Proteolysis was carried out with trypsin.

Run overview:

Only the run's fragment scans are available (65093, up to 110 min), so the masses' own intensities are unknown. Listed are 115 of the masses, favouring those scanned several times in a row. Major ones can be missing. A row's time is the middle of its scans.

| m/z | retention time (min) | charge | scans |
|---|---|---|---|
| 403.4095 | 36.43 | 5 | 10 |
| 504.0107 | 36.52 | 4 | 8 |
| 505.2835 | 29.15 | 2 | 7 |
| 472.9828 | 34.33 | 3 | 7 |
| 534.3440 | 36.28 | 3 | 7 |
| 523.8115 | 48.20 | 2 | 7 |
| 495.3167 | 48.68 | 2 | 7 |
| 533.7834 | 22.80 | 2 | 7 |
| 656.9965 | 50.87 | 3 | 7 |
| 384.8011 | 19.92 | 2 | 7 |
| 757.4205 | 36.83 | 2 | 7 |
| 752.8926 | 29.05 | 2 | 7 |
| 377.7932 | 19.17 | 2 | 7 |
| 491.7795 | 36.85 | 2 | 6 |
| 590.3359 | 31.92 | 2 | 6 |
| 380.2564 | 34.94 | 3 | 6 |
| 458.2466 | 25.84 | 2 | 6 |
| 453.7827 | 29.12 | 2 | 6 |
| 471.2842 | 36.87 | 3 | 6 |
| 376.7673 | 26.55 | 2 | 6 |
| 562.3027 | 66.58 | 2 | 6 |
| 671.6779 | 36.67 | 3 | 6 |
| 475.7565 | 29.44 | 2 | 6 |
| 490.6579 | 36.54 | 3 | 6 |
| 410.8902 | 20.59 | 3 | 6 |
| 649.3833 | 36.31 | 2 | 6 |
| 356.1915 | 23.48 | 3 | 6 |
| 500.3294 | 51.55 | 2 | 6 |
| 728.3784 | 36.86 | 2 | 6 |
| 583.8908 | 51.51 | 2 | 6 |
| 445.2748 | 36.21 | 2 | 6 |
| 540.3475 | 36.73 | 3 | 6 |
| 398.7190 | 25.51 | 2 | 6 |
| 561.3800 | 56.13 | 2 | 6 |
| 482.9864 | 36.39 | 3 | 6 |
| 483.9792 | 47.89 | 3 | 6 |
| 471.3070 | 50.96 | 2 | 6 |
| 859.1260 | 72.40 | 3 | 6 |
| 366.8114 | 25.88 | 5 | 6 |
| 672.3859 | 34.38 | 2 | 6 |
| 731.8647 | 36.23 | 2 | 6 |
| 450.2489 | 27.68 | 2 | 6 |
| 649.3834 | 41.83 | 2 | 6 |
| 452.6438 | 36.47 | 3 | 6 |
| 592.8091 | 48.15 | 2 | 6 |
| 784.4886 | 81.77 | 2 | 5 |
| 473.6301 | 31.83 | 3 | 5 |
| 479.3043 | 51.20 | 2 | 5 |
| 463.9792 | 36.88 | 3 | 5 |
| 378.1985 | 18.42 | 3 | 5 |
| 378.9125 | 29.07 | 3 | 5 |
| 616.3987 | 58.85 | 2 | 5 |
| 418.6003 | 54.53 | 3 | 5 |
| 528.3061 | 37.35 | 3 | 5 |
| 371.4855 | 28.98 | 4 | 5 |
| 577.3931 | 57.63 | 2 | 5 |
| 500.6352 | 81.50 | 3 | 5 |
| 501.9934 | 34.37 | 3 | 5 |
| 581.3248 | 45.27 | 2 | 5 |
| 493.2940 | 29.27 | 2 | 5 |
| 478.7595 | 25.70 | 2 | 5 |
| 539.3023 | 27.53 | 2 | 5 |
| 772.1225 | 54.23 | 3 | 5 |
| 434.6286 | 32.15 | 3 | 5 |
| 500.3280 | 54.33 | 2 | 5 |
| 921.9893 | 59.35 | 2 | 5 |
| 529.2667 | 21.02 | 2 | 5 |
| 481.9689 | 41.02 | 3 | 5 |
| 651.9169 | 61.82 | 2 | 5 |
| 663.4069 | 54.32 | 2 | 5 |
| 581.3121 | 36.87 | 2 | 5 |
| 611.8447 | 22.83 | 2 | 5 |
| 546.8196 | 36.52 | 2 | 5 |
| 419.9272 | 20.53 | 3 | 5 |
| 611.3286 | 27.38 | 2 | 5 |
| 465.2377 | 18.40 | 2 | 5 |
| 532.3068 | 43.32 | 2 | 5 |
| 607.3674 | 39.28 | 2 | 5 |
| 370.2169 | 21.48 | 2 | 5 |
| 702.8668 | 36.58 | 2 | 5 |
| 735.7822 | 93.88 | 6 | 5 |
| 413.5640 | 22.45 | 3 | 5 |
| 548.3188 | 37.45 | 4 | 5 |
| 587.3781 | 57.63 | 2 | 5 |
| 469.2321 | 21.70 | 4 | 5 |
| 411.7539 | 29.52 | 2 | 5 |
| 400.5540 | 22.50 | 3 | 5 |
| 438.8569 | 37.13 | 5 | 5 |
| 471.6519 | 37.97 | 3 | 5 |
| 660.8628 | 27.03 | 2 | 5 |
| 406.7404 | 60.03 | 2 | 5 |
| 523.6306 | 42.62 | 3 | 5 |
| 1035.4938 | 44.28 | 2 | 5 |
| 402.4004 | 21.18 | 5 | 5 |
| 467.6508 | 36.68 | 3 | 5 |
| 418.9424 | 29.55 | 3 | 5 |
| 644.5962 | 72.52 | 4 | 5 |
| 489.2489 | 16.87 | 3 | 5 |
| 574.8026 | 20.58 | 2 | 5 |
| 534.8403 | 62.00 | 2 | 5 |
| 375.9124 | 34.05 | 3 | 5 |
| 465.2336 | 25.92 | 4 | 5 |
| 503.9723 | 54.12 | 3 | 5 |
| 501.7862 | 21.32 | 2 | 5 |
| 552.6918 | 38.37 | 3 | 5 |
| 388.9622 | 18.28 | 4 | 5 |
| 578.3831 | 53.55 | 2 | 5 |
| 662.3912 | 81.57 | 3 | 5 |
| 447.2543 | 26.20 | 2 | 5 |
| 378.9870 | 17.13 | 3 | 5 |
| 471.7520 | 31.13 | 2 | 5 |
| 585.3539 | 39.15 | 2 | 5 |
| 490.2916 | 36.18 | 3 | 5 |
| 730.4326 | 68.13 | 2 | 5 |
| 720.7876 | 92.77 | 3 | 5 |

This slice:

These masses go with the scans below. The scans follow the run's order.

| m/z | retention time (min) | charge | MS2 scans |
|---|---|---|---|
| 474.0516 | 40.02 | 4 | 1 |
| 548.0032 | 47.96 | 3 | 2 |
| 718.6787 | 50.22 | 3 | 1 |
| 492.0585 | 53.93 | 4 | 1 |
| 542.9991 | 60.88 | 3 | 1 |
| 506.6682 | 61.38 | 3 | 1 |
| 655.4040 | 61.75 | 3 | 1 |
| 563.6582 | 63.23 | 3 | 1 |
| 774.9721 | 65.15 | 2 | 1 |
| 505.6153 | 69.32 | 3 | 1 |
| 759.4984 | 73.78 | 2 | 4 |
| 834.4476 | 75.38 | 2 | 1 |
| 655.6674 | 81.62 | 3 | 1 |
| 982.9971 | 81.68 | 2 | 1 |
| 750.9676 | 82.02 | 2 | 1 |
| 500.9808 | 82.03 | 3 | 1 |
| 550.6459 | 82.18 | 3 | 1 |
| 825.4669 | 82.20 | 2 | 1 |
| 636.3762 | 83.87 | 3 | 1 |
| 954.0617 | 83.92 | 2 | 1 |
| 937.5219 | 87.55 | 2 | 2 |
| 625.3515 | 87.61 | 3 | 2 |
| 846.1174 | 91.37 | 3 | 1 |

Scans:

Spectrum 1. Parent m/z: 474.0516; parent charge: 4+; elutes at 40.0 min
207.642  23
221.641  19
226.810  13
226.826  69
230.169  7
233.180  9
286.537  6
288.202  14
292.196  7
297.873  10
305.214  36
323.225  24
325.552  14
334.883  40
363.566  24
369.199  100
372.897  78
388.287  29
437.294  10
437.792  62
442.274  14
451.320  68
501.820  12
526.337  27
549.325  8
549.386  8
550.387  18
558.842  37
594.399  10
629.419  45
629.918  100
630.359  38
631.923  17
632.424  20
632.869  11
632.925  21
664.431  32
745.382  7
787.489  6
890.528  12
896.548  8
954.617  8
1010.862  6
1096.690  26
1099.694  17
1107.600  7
Identified fragments:
  221.64 b1++
  292.20 b2+++
  305.21 whole tag
  334.88 b3+++
  372.90 b4+++
  437.79 b2++
  442.27 b1
  451.32 y1
  501.82 b3++
  550.39 y2
  558.84 b4++
  664.43 y3
Sequence: [+304.2071]-HK[+304.2071]QNINVK[+304.2071]
Probability: 0.99

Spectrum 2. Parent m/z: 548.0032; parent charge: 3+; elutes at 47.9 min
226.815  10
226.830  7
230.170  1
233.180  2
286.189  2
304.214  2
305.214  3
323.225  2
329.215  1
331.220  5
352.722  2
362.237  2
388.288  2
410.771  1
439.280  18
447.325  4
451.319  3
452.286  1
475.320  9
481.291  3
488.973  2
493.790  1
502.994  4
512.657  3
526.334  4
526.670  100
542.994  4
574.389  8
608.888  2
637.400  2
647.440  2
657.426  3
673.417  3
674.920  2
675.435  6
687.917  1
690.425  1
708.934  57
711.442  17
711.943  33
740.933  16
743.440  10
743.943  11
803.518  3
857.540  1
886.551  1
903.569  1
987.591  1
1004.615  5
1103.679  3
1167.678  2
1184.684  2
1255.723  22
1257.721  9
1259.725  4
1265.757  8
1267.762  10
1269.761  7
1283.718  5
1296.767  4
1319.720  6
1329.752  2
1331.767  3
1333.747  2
Identified fragments:
  304.21 y2++
  305.21 whole tag
  352.72 y3-NH3++
  362.24 b1
  410.77 y4++
  447.33 a2
  475.32 b2
  526.67 precursor-CH4SO+++
  574.39 b3
  647.44 a4
  657.43 b4-H2O
  675.44 b4
  857.54 b6-CH4SO
  903.57 y5-CH4SO
  1004.62 y6-CH4SO
  1167.68 y7
Sequence: [+304.2071]-GLVTM[+15.9949]VNK[+304.2071]R
Probability: 0.90

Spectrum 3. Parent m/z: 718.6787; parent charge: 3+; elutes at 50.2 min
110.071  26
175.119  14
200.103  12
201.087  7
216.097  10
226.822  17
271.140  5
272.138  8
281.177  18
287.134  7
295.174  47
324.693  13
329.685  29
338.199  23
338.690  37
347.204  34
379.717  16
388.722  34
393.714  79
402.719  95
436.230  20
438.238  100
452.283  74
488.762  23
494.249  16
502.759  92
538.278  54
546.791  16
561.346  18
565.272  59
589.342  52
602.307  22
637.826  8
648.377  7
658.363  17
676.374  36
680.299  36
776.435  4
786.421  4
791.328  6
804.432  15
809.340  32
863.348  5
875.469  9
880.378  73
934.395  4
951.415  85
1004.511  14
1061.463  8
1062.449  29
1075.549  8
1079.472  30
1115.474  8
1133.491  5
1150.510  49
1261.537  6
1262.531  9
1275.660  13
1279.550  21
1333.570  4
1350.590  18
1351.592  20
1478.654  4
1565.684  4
Identified fragments:
  110.07 imm(H)
  175.12 y1
  200.10 int. QA
  201.09 int. AE
  216.10 int. SQ
  271.14 int. AQA
  272.14 y2-NH3
  287.13 int. SQA
  295.17 b2++
  329.69 b3-H2O++
  338.69 b3++
  393.71 b4-H2O++
  402.72 b4++
  436.23 y3
  438.24 b5++
  452.28 b1
  494.25 b6-NH3++
  502.76 b6++
  538.28 b7++
  561.35 a2
  565.27 y4
  589.34 b2
  602.31 b8++
  637.83 b9++
  648.38 a3
  658.36 b3-H2O
  676.37 b3
  680.30 y5
  776.44 a4
  786.42 b4-H2O
  791.33 y6-H2O
  804.43 b4
  809.34 y6
  863.35 y7-NH3
  875.47 b5
  880.38 y7
  934.40 y8-NH3
  951.42 y8
  1004.51 b6
  1061.46 y9-H2O
  1062.45 y9-NH3
  1075.55 b7
  1079.47 y9
  1133.49 y10-NH3
  1150.51 y10
  1261.54 y11-H2O
  1262.53 y11-NH3
  1279.55 y11
  1333.57 y12-NH3
  1350.59 y12
  1351.59 y12 isotope
  1478.65 y13
  1565.68 y14
Sequence: [+304.2071]-FHSQAEAQAAEDEFNR
Probability: 0.99

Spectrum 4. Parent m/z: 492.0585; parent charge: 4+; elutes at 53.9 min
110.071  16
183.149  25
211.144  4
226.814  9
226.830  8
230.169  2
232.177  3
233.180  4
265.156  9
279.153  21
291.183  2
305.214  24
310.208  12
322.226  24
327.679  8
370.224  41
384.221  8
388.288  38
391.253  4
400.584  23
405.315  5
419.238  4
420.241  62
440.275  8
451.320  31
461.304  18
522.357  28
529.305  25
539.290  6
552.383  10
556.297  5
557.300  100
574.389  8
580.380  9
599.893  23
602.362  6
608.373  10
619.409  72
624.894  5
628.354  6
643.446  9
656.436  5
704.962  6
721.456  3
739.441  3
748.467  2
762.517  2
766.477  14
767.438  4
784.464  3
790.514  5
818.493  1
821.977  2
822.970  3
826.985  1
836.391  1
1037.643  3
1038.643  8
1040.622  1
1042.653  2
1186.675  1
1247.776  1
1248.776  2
Identified fragments:
  110.07 imm(H)
  183.15 int. PI-CO
  211.14 int. PI
  279.15 b2++
  305.21 whole tag
  310.21 y3++
  327.68 b3++
  384.22 b4++
  400.58 b5+++
  420.24 b1
  451.32 y1
  522.36 y2
  529.31 a2
  539.29 b2-H2O
  552.38 int. K[+304.2071]F-CO
  557.30 b2
  580.38 int. K[+304.2071]F
  599.89 y5++
  619.41 y3
  643.45 int. PIK[+304.2071]
  656.44 y6++
  704.96 y7++
  739.44 a4
  748.47 y4-H2O
  766.48 y4
  767.44 b4
  790.51 int. PIK[+304.2071]F
Sequence: [+304.2071]-DHPIK[+304.2071]FPAK[+304.2071]
Probability: 0.50
Not ruled out: [+304.2071]-DHPLK[+304.2071]FPAK[+304.2071], 0.50
The sequence fits with Ile and with Leu.

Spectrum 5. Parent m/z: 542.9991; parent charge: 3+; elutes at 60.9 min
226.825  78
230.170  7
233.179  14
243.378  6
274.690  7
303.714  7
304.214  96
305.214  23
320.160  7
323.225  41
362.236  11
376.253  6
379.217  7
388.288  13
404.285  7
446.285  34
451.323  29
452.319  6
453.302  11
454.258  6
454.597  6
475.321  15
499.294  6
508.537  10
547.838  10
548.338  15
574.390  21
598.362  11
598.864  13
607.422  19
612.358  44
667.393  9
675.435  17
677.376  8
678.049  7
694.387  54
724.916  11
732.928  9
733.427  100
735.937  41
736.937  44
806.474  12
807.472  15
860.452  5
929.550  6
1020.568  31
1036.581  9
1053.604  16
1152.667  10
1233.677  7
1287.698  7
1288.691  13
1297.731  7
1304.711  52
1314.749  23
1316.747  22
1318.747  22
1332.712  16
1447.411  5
Against scan 2, this peptide measures about 15.01 Da lighter. Recurring here: scan 2's b1, b2, b3, b4 and y2++. Moved by the same mass: scan 2's y7 to 1152.67.
Identified fragments:
  304.21 y2++
  305.21 whole tag
  362.24 b1
  475.32 b2
  574.39 b3
  607.42 y2
  675.44 b4
  806.47 b5
  1020.57 b7
  1036.58 y6-NH3
  1053.60 y6
  1152.67 y7
Sequence: [+304.2071]-GLVTMVN[+0.9840]K[+304.2071]R
Probability: 0.99

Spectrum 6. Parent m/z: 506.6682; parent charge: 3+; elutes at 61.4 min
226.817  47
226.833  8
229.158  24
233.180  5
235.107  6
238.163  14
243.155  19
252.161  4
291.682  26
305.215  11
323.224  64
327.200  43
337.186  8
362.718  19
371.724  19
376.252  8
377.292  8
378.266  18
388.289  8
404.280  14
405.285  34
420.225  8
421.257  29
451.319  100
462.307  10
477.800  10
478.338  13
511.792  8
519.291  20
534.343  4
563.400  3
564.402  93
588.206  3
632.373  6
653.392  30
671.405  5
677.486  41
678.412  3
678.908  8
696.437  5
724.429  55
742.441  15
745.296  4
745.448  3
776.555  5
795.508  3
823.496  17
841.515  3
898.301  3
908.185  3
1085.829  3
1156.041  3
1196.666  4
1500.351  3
Identified fragments:
  305.22 whole tag
  337.19 int. PPAA
  378.27 a1
  451.32 y1
  564.40 y2
  653.39 b4-H2O
  671.41 b4
  677.49 y3
  724.43 b5-H2O
  742.44 b5
  776.56 y4
  823.50 b6-H2O
  841.52 b6
Sequence: [+304.2071]-TPPAAVLLK[+304.2071]
Probability: 0.99

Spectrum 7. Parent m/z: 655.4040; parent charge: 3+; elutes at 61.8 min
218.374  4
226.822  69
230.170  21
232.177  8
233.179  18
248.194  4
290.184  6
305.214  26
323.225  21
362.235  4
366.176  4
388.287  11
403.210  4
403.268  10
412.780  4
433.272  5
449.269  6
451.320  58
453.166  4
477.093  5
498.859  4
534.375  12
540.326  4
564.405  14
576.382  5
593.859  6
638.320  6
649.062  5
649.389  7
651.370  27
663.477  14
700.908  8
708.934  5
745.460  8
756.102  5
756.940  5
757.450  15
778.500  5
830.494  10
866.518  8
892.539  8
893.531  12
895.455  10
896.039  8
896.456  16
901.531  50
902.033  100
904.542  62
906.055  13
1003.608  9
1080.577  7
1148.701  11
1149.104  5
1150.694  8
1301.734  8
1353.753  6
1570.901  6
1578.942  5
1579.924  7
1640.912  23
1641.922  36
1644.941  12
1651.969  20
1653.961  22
Identified fragments:
  305.21 whole tag
  412.78 b2++
  451.32 y1
  564.41 y2
  593.86 b6++
  651.37 b7++
  663.48 y3
  700.91 b8++
  757.45 b9++
  778.50 y4
  1301.73 b7
Sequence: [+304.2071]-K[+304.2071]SFGSADVLK[+304.2071]
Probability: 0.98

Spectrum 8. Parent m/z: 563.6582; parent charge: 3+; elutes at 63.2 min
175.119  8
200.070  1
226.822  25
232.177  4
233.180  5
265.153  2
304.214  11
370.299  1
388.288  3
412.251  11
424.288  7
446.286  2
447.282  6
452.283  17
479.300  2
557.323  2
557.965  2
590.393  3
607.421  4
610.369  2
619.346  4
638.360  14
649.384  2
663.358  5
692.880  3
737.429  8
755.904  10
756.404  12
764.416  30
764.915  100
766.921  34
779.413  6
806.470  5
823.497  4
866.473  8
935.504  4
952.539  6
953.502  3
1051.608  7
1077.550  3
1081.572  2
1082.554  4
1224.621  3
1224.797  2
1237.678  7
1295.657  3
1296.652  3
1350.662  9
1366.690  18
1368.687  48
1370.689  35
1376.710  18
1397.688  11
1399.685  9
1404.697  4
Identified fragments:
  175.12 y1
  304.21 y2++
  412.25 y4++
  424.29 a1
  452.28 b1
  590.39 y2-NH3
  607.42 y2
  610.37 a2
  619.35 y7++
  638.36 b2
  649.38 int. SEK[+304.2071]
  737.43 b3
  806.47 y4-NH3
  823.50 y4
  866.47 b4
  952.54 y5
  953.50 b5
  1051.61 y6
  1082.55 b6
  1237.68 y7
Sequence: [+304.2071]-FWVESEK[+304.2071]R
Probability: 0.99

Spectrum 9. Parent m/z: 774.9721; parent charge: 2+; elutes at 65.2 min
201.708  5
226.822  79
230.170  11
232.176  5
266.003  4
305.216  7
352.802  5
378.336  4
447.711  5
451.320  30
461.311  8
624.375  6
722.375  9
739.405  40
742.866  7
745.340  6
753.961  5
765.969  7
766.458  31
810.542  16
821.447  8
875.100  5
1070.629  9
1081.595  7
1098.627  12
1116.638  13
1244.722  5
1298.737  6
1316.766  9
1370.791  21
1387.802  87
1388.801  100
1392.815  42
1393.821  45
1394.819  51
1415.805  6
Identified fragments:
  305.22 whole tag
  451.32 y1
  461.31 b1
  624.38 b2
  722.38 b3-NH3
  739.41 b3
  765.97 precursor-H2O++
  766.46 precursor-NH3++
  810.54 y4
  821.45 b4-NH3
  1070.63 y6-H2O
  1081.60 b6-NH3
  1098.63 b6
Sequence: [+304.2071]-RYDVFLK[+304.2071]
Probability: 0.85

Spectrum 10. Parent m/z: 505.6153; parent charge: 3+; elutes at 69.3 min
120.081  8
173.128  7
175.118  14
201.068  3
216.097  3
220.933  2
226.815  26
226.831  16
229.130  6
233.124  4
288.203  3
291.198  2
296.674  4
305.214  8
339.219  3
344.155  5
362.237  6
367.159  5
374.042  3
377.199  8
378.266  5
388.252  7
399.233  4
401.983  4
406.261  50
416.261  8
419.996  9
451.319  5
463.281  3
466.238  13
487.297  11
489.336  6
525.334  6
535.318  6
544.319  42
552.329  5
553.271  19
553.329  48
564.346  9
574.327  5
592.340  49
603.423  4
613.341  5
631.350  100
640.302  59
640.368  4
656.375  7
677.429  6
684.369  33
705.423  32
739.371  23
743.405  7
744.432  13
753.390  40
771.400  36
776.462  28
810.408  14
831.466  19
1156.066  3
Identified fragments:
  120.08 imm(F)
  175.12 y1
  216.10 int. SGA
  288.20 y2
  305.21 whole tag
  344.16 int. SGAQ
  378.27 a1
  399.23 y3-NH3
  406.26 b1
  416.26 y3
  487.30 y4
  525.33 a2
  535.32 b2-H2O
  544.32 y5
  553.33 b2
  613.34 y6-H2O
  631.35 y6
  656.38 a3
  684.37 b3
  743.41 a4
  744.43 y7
  753.39 b4-H2O
  771.40 b4
  831.47 y8
Sequence: [+304.2071]-TFMSISGAQIR
Probability: 0.99

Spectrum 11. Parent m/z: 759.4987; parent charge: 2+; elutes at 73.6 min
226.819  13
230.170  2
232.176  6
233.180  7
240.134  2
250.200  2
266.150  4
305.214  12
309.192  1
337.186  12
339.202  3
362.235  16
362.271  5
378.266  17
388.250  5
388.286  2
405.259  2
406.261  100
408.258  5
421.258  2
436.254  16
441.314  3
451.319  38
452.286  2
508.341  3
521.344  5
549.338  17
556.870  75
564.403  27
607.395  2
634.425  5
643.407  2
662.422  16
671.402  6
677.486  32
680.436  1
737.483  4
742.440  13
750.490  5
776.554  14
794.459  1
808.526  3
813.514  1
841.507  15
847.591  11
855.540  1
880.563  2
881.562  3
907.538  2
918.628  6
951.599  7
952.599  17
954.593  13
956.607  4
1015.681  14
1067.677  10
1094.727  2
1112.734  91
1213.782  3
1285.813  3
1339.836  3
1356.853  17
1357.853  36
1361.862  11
The same neutral mass as scan 6, in a different charge state, but 12 min later. Shared peaks include that scan's b4, b5, b6, y1, y2, y3 and y4.
Identified fragments:
  240.13 int. PAA
  266.15 int. PPA
  305.21 whole tag
  337.19 int. PPAA
  339.20 int. PAAV
  378.27 a1
  406.26 b1
  436.25 int. PPAAV
  451.32 y1
  452.29 int. PAAVL
  508.34 y7++
  549.34 int. PPAAVL
  556.87 y8++
  564.40 y2
  643.41 a4
  671.40 b4
  677.49 y3
  742.44 b5
  750.49 precursor-H2O++
  776.55 y4
  813.51 a6
  841.51 b6
  847.59 y5
  918.63 y6
  954.59 b7
  1015.68 y7
  1067.68 b8
  1112.73 y8
Sequence: [+304.2071]-TPPAAVLLK[+304.2071]
Probability: 0.99

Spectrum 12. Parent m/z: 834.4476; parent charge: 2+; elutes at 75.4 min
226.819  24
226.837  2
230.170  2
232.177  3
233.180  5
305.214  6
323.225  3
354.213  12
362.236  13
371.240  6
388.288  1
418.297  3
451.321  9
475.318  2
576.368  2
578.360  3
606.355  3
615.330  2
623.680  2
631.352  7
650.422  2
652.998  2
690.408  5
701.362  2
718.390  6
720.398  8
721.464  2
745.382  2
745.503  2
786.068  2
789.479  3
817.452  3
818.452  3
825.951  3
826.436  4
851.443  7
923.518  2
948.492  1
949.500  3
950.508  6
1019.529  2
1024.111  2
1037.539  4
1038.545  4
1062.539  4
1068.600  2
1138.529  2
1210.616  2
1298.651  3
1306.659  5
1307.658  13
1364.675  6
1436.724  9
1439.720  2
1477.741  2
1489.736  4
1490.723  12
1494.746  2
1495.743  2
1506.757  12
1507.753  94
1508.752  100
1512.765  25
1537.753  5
Identified fragments:
  305.21 whole tag
  354.21 y3-NH3
  362.24 b1
  371.24 y3
  578.36 a3
  606.36 b3
  631.35 y5
  701.36 y6-NH3
  718.39 y6
  720.40 b4
  817.45 y7
  851.44 b5
  948.49 y8
  950.51 b6
  1019.53 b7-H2O
  1037.54 b7
  1038.55 b7 isotope
  1062.54 y9
  1306.66 y11
Sequence: [+304.2071]-GPFNMVSPYPVR
Probability: 0.99

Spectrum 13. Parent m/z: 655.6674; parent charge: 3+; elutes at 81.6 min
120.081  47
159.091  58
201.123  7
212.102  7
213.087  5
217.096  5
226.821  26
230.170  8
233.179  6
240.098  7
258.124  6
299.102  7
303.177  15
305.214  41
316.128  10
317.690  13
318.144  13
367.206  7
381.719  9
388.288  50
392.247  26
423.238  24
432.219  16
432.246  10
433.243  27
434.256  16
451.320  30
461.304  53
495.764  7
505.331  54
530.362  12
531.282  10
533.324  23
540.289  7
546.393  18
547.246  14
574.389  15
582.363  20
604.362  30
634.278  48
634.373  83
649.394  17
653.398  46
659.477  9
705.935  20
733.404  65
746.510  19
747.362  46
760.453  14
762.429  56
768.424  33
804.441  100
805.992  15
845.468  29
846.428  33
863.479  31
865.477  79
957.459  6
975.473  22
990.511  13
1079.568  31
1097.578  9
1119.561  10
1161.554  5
Identified fragments:
  159.09 imm(W)
  303.18 y2
  305.21 whole tag
  432.22 y3
  434.26 b1
  505.33 a2
  533.32 b2
  547.25 y4
  604.36 b3
  634.28 y5
  733.40 b4
  747.36 y6
  804.44 b5
  846.43 y7
  957.46 y8-H2O
  975.47 y8
  990.51 b6
  1119.56 b7
  1161.55 y9
Sequence: [+304.2071]-EVAEAWEVLSDEQR
Probability: 0.99
Probable second peptide in the scan: [+304.2071]-SIEQTFSIIK[+304.2071]PNAMK[+304.2071] (4+), giving y1 451.32, y2 582.36, b3 634.37, y3 653.40, b4 762.43, b5 863.48, b7 1097.58

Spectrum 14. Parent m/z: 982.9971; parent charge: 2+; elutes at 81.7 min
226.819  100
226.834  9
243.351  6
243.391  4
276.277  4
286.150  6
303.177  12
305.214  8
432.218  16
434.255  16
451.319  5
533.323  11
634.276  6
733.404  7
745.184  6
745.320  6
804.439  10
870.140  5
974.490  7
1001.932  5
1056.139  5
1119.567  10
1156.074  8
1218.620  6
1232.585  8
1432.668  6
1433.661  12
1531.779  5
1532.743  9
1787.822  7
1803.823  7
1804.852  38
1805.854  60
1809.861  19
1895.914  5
The same neutral mass as scan 13, in a different charge state and at about the same time. Recurring here: that scan's b1, b2, b4, b5, b7, y2, y3 and y5.
Identified fragments:
  286.15 y2-NH3
  303.18 y2
  305.21 whole tag
  432.22 y3
  434.26 b1
  533.32 b2
  634.28 y5
  733.40 b4
  804.44 b5
  974.49 precursor-NH3++
  1119.57 b7
  1218.62 b8
  1232.59 y10
  1432.67 y12
Sequence: [+304.2071]-EVAEAWEVLSDEQR
Probability: 0.99

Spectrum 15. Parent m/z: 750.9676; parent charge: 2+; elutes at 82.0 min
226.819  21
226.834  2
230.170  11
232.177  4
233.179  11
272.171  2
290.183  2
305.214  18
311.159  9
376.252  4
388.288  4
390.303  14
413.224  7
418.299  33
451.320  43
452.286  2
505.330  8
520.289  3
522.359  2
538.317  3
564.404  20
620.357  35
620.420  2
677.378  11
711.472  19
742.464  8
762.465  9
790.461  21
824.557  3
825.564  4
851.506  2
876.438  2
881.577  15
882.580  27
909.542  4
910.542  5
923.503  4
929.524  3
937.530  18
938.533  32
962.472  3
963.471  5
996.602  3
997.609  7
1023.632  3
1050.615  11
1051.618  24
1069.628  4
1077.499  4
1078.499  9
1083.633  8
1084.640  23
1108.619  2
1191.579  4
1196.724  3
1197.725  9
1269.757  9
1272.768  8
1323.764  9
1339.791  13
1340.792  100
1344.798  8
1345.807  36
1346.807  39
Identified fragments:
  305.21 whole tag
  390.30 a1
  418.30 b1
  451.32 y1
  505.33 b2
  564.40 y2
  620.36 b3
  677.38 b4
  711.47 y3
  762.47 a5
  790.46 b5
  824.56 y4
  881.58 y5
  909.54 a6
  910.54 a6 isotope
  937.53 b6
  996.60 y6
  1050.62 b7
  1083.63 y7
Sequence: [+304.2071]-LSDGLFLK[+304.2071]
Probability: 0.99

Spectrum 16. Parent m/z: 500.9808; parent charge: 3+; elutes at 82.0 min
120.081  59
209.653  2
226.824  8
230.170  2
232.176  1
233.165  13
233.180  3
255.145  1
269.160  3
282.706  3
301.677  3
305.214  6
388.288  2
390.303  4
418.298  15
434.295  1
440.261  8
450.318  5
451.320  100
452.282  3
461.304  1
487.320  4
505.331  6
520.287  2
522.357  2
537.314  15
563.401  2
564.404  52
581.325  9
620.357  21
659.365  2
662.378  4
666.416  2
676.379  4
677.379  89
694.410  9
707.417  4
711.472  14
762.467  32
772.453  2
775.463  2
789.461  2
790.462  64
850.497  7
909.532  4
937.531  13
The same neutral mass as scan 15, at another charge and at about the same time. The peaks in common include scan 15's b2, b3, b4, b5, b6, y1, y2 and y3.
Identified fragments:
  120.08 imm(F)
  282.71 y2++
  305.21 whole tag
  390.30 a1
  418.30 b1
  434.30 y1-NH3
  451.32 y1
  487.32 b2-H2O
  505.33 b2
  564.40 y2
  620.36 b3
  659.37 b4-H2O
  677.38 b4
  711.47 y3
  762.47 a5
  772.45 b5-H2O
  790.46 b5
  909.53 a6
  937.53 b6
Sequence: [+304.2071]-LSDGLFLK[+304.2071]
Probability: 0.99
Probable second peptide in the scan: [+304.2071]-FELVGIPPAPR (3+), giving y4 440.26, y5 537.31, b2 581.33, b3 694.41, y7 707.42, b5 850.50

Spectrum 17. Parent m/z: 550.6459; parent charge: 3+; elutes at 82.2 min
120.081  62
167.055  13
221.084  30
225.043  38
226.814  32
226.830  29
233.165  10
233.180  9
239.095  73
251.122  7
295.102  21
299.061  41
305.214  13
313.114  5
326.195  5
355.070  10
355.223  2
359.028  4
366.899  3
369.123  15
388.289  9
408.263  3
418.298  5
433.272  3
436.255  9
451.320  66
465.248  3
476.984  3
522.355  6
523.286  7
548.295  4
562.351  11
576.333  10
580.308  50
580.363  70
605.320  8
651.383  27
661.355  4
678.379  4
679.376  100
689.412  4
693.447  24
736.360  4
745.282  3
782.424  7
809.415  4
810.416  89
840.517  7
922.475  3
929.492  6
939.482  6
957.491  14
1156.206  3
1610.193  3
Identified fragments:
  120.08 imm(F)
  305.21 whole tag
  408.26 a1
  436.26 b1
  451.32 y1
  523.29 b2
  562.35 y2-H2O
  580.31 b3
  580.36 y2
  651.38 a4
  679.38 b4
  693.45 y3
  782.42 a5
  810.42 b5
  840.52 y4
  929.49 a6
  939.48 b6-H2O
  957.49 b6
Sequence: [+304.2071]-MSGVMFLEK[+304.2071]
Probability: 0.99

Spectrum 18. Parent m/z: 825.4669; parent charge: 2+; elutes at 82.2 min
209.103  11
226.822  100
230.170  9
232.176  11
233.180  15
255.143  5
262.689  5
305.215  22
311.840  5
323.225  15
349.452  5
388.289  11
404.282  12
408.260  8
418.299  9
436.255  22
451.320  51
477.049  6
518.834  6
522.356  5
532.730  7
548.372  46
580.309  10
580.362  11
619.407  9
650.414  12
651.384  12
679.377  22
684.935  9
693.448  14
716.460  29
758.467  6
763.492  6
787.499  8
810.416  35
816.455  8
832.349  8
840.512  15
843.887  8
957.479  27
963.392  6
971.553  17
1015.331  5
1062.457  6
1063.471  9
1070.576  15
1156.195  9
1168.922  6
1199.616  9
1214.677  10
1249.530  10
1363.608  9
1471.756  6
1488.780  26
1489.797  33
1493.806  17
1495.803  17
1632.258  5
Same neutral mass as scan 17, at another charge and at about the same time. Shared peaks include scan 17's b3, b4, b5, b6, y1, y2, y3 and y4.
Identified fragments:
  305.22 whole tag
  408.26 a1
  436.26 b1
  451.32 y1
  580.31 b3
  580.36 y2
  651.38 a4
  679.38 b4
  693.45 y3
  810.42 b5
  816.46 precursor-H2O++
  840.51 y4
  957.48 b6
  971.55 y5
  1070.58 b7
  1199.62 b8
  1214.68 y8
Sequence: [+304.2071]-MSGVMFLEK[+304.2071]
Probability: 0.99

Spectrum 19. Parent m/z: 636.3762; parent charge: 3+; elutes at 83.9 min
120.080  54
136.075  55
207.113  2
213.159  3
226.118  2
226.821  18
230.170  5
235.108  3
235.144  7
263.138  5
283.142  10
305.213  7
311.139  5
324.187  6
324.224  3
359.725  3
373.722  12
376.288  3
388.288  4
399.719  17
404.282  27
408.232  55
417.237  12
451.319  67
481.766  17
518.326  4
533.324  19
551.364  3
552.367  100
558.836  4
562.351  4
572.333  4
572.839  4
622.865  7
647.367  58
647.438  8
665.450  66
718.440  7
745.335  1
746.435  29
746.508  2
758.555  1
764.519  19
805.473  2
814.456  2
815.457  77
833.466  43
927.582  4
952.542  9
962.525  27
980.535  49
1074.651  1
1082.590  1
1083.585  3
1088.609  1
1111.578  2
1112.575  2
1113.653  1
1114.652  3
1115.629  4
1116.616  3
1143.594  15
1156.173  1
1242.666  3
Identified fragments:
  120.08 imm(F)
  136.08 imm(Y)
  207.11 int. SF-CO
  213.16 int. VL
  235.11 int. SF
  235.14 int. YV-CO
  263.14 int. YV
  283.14 int. FY-CO
  305.21 whole tag
  311.14 int. FY
  324.22 y3-H2O++
  376.29 a1
  404.28 b1
  451.32 y1
  533.32 b2
  552.37 y2
  647.37 b3
  647.44 y3-H2O
  665.45 y3
  718.44 a4
  746.44 b4
  746.51 y4-H2O
  764.52 y4
  805.47 a5
  815.46 b5-H2O
  833.47 b5
  927.58 y5
  952.54 a6
  962.53 b6-H2O
  980.54 b6
  1074.65 y6
  1143.59 b7
  1242.67 b8
Sequence: [+304.2071]-VENVSFYVLTK[+304.2071]
Probability: 0.99

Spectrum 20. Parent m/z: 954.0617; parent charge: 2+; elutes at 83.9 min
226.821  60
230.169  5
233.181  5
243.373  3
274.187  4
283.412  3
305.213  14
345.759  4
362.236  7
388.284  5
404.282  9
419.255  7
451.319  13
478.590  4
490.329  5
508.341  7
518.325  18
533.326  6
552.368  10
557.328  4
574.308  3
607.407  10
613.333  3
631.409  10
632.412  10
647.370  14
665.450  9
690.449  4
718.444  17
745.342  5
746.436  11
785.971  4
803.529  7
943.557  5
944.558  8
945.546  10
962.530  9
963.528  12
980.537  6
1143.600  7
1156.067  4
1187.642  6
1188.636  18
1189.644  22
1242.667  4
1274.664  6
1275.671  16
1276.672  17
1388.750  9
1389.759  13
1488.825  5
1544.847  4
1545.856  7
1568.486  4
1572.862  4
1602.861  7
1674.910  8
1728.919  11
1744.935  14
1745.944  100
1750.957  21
Same neutral mass as scan 19, at another charge and at about the same time. Recurring here: that scan's b3, b4, b6, b7, b8, y1, y2 and y3.
Identified fragments:
  305.21 whole tag
  404.28 b1
  451.32 y1
  533.33 b2
  552.37 y2
  647.37 b3
  665.45 y3
  746.44 b4
  945.55 precursor-NH3++
  962.53 b6-H2O
  980.54 b6
  1143.60 b7
  1242.67 b8
Sequence: [+304.2071]-VENVSFYVLTK[+304.2071]
Probability: 0.99
Probable second peptide in the scan: [+304.2071]-GGVISPQPAFMQLVR (2+), giving y2 274.19, b2 419.26, b3 518.33, b4 631.41, b5 718.44, b7 943.56, b11 1389.76

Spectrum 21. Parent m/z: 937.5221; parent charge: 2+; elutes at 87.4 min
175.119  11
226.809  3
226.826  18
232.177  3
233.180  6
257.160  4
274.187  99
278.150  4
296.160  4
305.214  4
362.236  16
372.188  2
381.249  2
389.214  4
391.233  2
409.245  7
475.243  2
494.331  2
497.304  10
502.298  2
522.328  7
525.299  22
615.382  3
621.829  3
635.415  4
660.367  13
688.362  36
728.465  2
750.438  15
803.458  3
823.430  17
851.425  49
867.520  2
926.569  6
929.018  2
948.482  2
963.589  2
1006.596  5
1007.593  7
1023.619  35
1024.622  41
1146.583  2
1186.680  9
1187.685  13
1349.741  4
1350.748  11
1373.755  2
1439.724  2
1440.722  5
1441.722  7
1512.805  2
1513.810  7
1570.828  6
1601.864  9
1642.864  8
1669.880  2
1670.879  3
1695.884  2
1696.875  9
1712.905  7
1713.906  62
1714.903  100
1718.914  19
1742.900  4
Identified fragments:
  175.12 y1
  257.16 y2-NH3
  274.19 y2
  278.15 int. PPT-H2O
  296.16 int. PPT
  305.21 whole tag
  362.24 b1
  372.19 y3-NH3
  389.21 y3
  409.25 int. PPTL
  497.30 a2
  502.30 y4
  522.33 int. PPTLL
  525.30 b2
  615.38 y5
  635.42 int. PPTLLL
  660.37 a3
  688.36 b3
  728.47 y6
  823.43 a4
  851.43 b4
  926.57 y8
  929.02 precursor-NH3++
  948.48 b5
  1006.60 y9-NH3
  1007.59 y9-NH3 isotope
  1023.62 y9
  1024.62 y9 isotope
  1146.58 b7
  1186.68 y10
  1187.69 y10 isotope
  1349.74 y11
  1512.81 y12
Sequence: [+304.2071]-GYYYPPTLLLDVR
Probability: 0.99

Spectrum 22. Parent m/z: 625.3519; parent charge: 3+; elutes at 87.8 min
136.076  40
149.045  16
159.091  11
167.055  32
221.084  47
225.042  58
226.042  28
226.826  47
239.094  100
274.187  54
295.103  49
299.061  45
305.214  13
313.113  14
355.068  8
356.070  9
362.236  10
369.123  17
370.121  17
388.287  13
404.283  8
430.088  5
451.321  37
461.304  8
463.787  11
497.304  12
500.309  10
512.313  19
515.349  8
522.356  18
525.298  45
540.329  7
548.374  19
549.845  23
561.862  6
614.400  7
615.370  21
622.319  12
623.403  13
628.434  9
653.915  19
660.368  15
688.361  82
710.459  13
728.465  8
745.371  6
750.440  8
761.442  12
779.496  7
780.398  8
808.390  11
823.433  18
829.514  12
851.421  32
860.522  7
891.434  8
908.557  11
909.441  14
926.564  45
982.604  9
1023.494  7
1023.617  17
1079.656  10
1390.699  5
The same neutral mass as scan 21, in a different charge state and at about the same time. Recurring here: scan 21's b1, b2, b3, b4, y2, y6, y8 and y9.
Identified fragments:
  136.08 imm(Y)
  274.19 y2
  305.21 whole tag
  362.24 b1
  463.79 y8++
  497.30 a2
  512.31 y9++
  525.30 b2
  660.37 a3
  688.36 b3
  710.46 y6-H2O
  728.47 y6
  823.43 a4
  829.51 y7
  851.42 b4
  908.56 y8-H2O
  926.56 y8
  1023.62 y9
Sequence: [+304.2071]-GYYYPPTLLLDVR
Probability: 0.99

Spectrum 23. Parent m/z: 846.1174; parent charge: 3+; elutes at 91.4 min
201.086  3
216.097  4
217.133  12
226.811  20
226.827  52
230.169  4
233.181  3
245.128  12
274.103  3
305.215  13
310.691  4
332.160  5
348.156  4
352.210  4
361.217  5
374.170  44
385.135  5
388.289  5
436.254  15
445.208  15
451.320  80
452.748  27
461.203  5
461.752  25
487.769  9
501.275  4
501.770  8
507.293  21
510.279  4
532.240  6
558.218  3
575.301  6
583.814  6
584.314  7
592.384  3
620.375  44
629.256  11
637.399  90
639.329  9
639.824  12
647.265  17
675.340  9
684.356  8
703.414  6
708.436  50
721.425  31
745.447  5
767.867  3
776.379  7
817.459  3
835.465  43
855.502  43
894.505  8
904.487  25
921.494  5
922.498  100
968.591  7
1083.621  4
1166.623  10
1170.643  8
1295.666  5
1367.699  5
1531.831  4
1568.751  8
Identified fragments:
  201.09 int. EA
  216.10 int. TN
  217.13 int. PF-CO
  245.13 int. PF
  274.10 int. ASD
  305.22 whole tag
  310.69 y2-NH3++
  332.16 int. SPF
  348.16 int. FEA
  374.17 int. PFE
  436.25 b1
  445.21 int. PFEA
  451.32 y1
  461.20 int. SPFE
  507.29 b2
  532.24 int. PFEAS
  592.38 a3
  620.38 b3
  637.40 y2
  647.27 int. PFEASD
  703.41 b4-H2O
  708.44 y3
  721.43 b4
  817.46 b5-H2O
  835.47 b5
  855.50 y4
  894.51 a6
  904.49 b6-H2O
  922.50 b6
  968.59 y5
  1083.62 y6
  1166.62 b8
  1170.64 y7
  1295.67 b9
  1568.75 b12
Sequence: [+304.2071]-MALTNSPFEASDIFAWK[+304.2071]
Probability: 0.99

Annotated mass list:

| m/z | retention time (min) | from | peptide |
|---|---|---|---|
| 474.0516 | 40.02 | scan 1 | [+304.2071]-HK[+304.2071]QNINVK[+304.2071] |
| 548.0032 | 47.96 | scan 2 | [+304.2071]-GLVTM[+15.9949]VNK[+304.2071]R |
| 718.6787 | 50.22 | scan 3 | [+304.2071]-FHSQAEAQAAEDEFNR |
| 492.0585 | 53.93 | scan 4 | [+304.2071]-DHPIK[+304.2071]FPAK[+304.2071] (I or L uncertain) |
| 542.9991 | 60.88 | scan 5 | [+304.2071]-GLVTMVN[+0.9840]K[+304.2071]R |
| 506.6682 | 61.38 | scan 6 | [+304.2071]-TPPAAVLLK[+304.2071] |
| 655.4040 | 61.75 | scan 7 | [+304.2071]-K[+304.2071]SFGSADVLK[+304.2071] |
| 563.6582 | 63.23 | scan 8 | [+304.2071]-FWVESEK[+304.2071]R |
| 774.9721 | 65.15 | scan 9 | [+304.2071]-RYDVFLK[+304.2071] |
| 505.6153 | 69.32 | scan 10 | [+304.2071]-TFMSISGAQIR |
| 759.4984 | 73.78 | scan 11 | [+304.2071]-TPPAAVLLK[+304.2071] |
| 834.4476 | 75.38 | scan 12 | [+304.2071]-GPFNMVSPYPVR |
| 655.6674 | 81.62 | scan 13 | [+304.2071]-EVAEAWEVLSDEQR |
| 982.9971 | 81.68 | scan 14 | [+304.2071]-EVAEAWEVLSDEQR |
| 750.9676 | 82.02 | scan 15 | [+304.2071]-LSDGLFLK[+304.2071] |
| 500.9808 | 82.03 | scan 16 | [+304.2071]-LSDGLFLK[+304.2071] |
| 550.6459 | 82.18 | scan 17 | [+304.2071]-MSGVMFLEK[+304.2071] |
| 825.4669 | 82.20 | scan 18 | [+304.2071]-MSGVMFLEK[+304.2071] |
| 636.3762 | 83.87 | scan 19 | [+304.2071]-VENVSFYVLTK[+304.2071] |
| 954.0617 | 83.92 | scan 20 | [+304.2071]-VENVSFYVLTK[+304.2071] |
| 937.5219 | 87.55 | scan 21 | [+304.2071]-GYYYPPTLLLDVR |
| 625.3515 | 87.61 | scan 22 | [+304.2071]-GYYYPPTLLLDVR |
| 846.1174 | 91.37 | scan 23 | [+304.2071]-MALTNSPFEASDIFAWK[+304.2071] |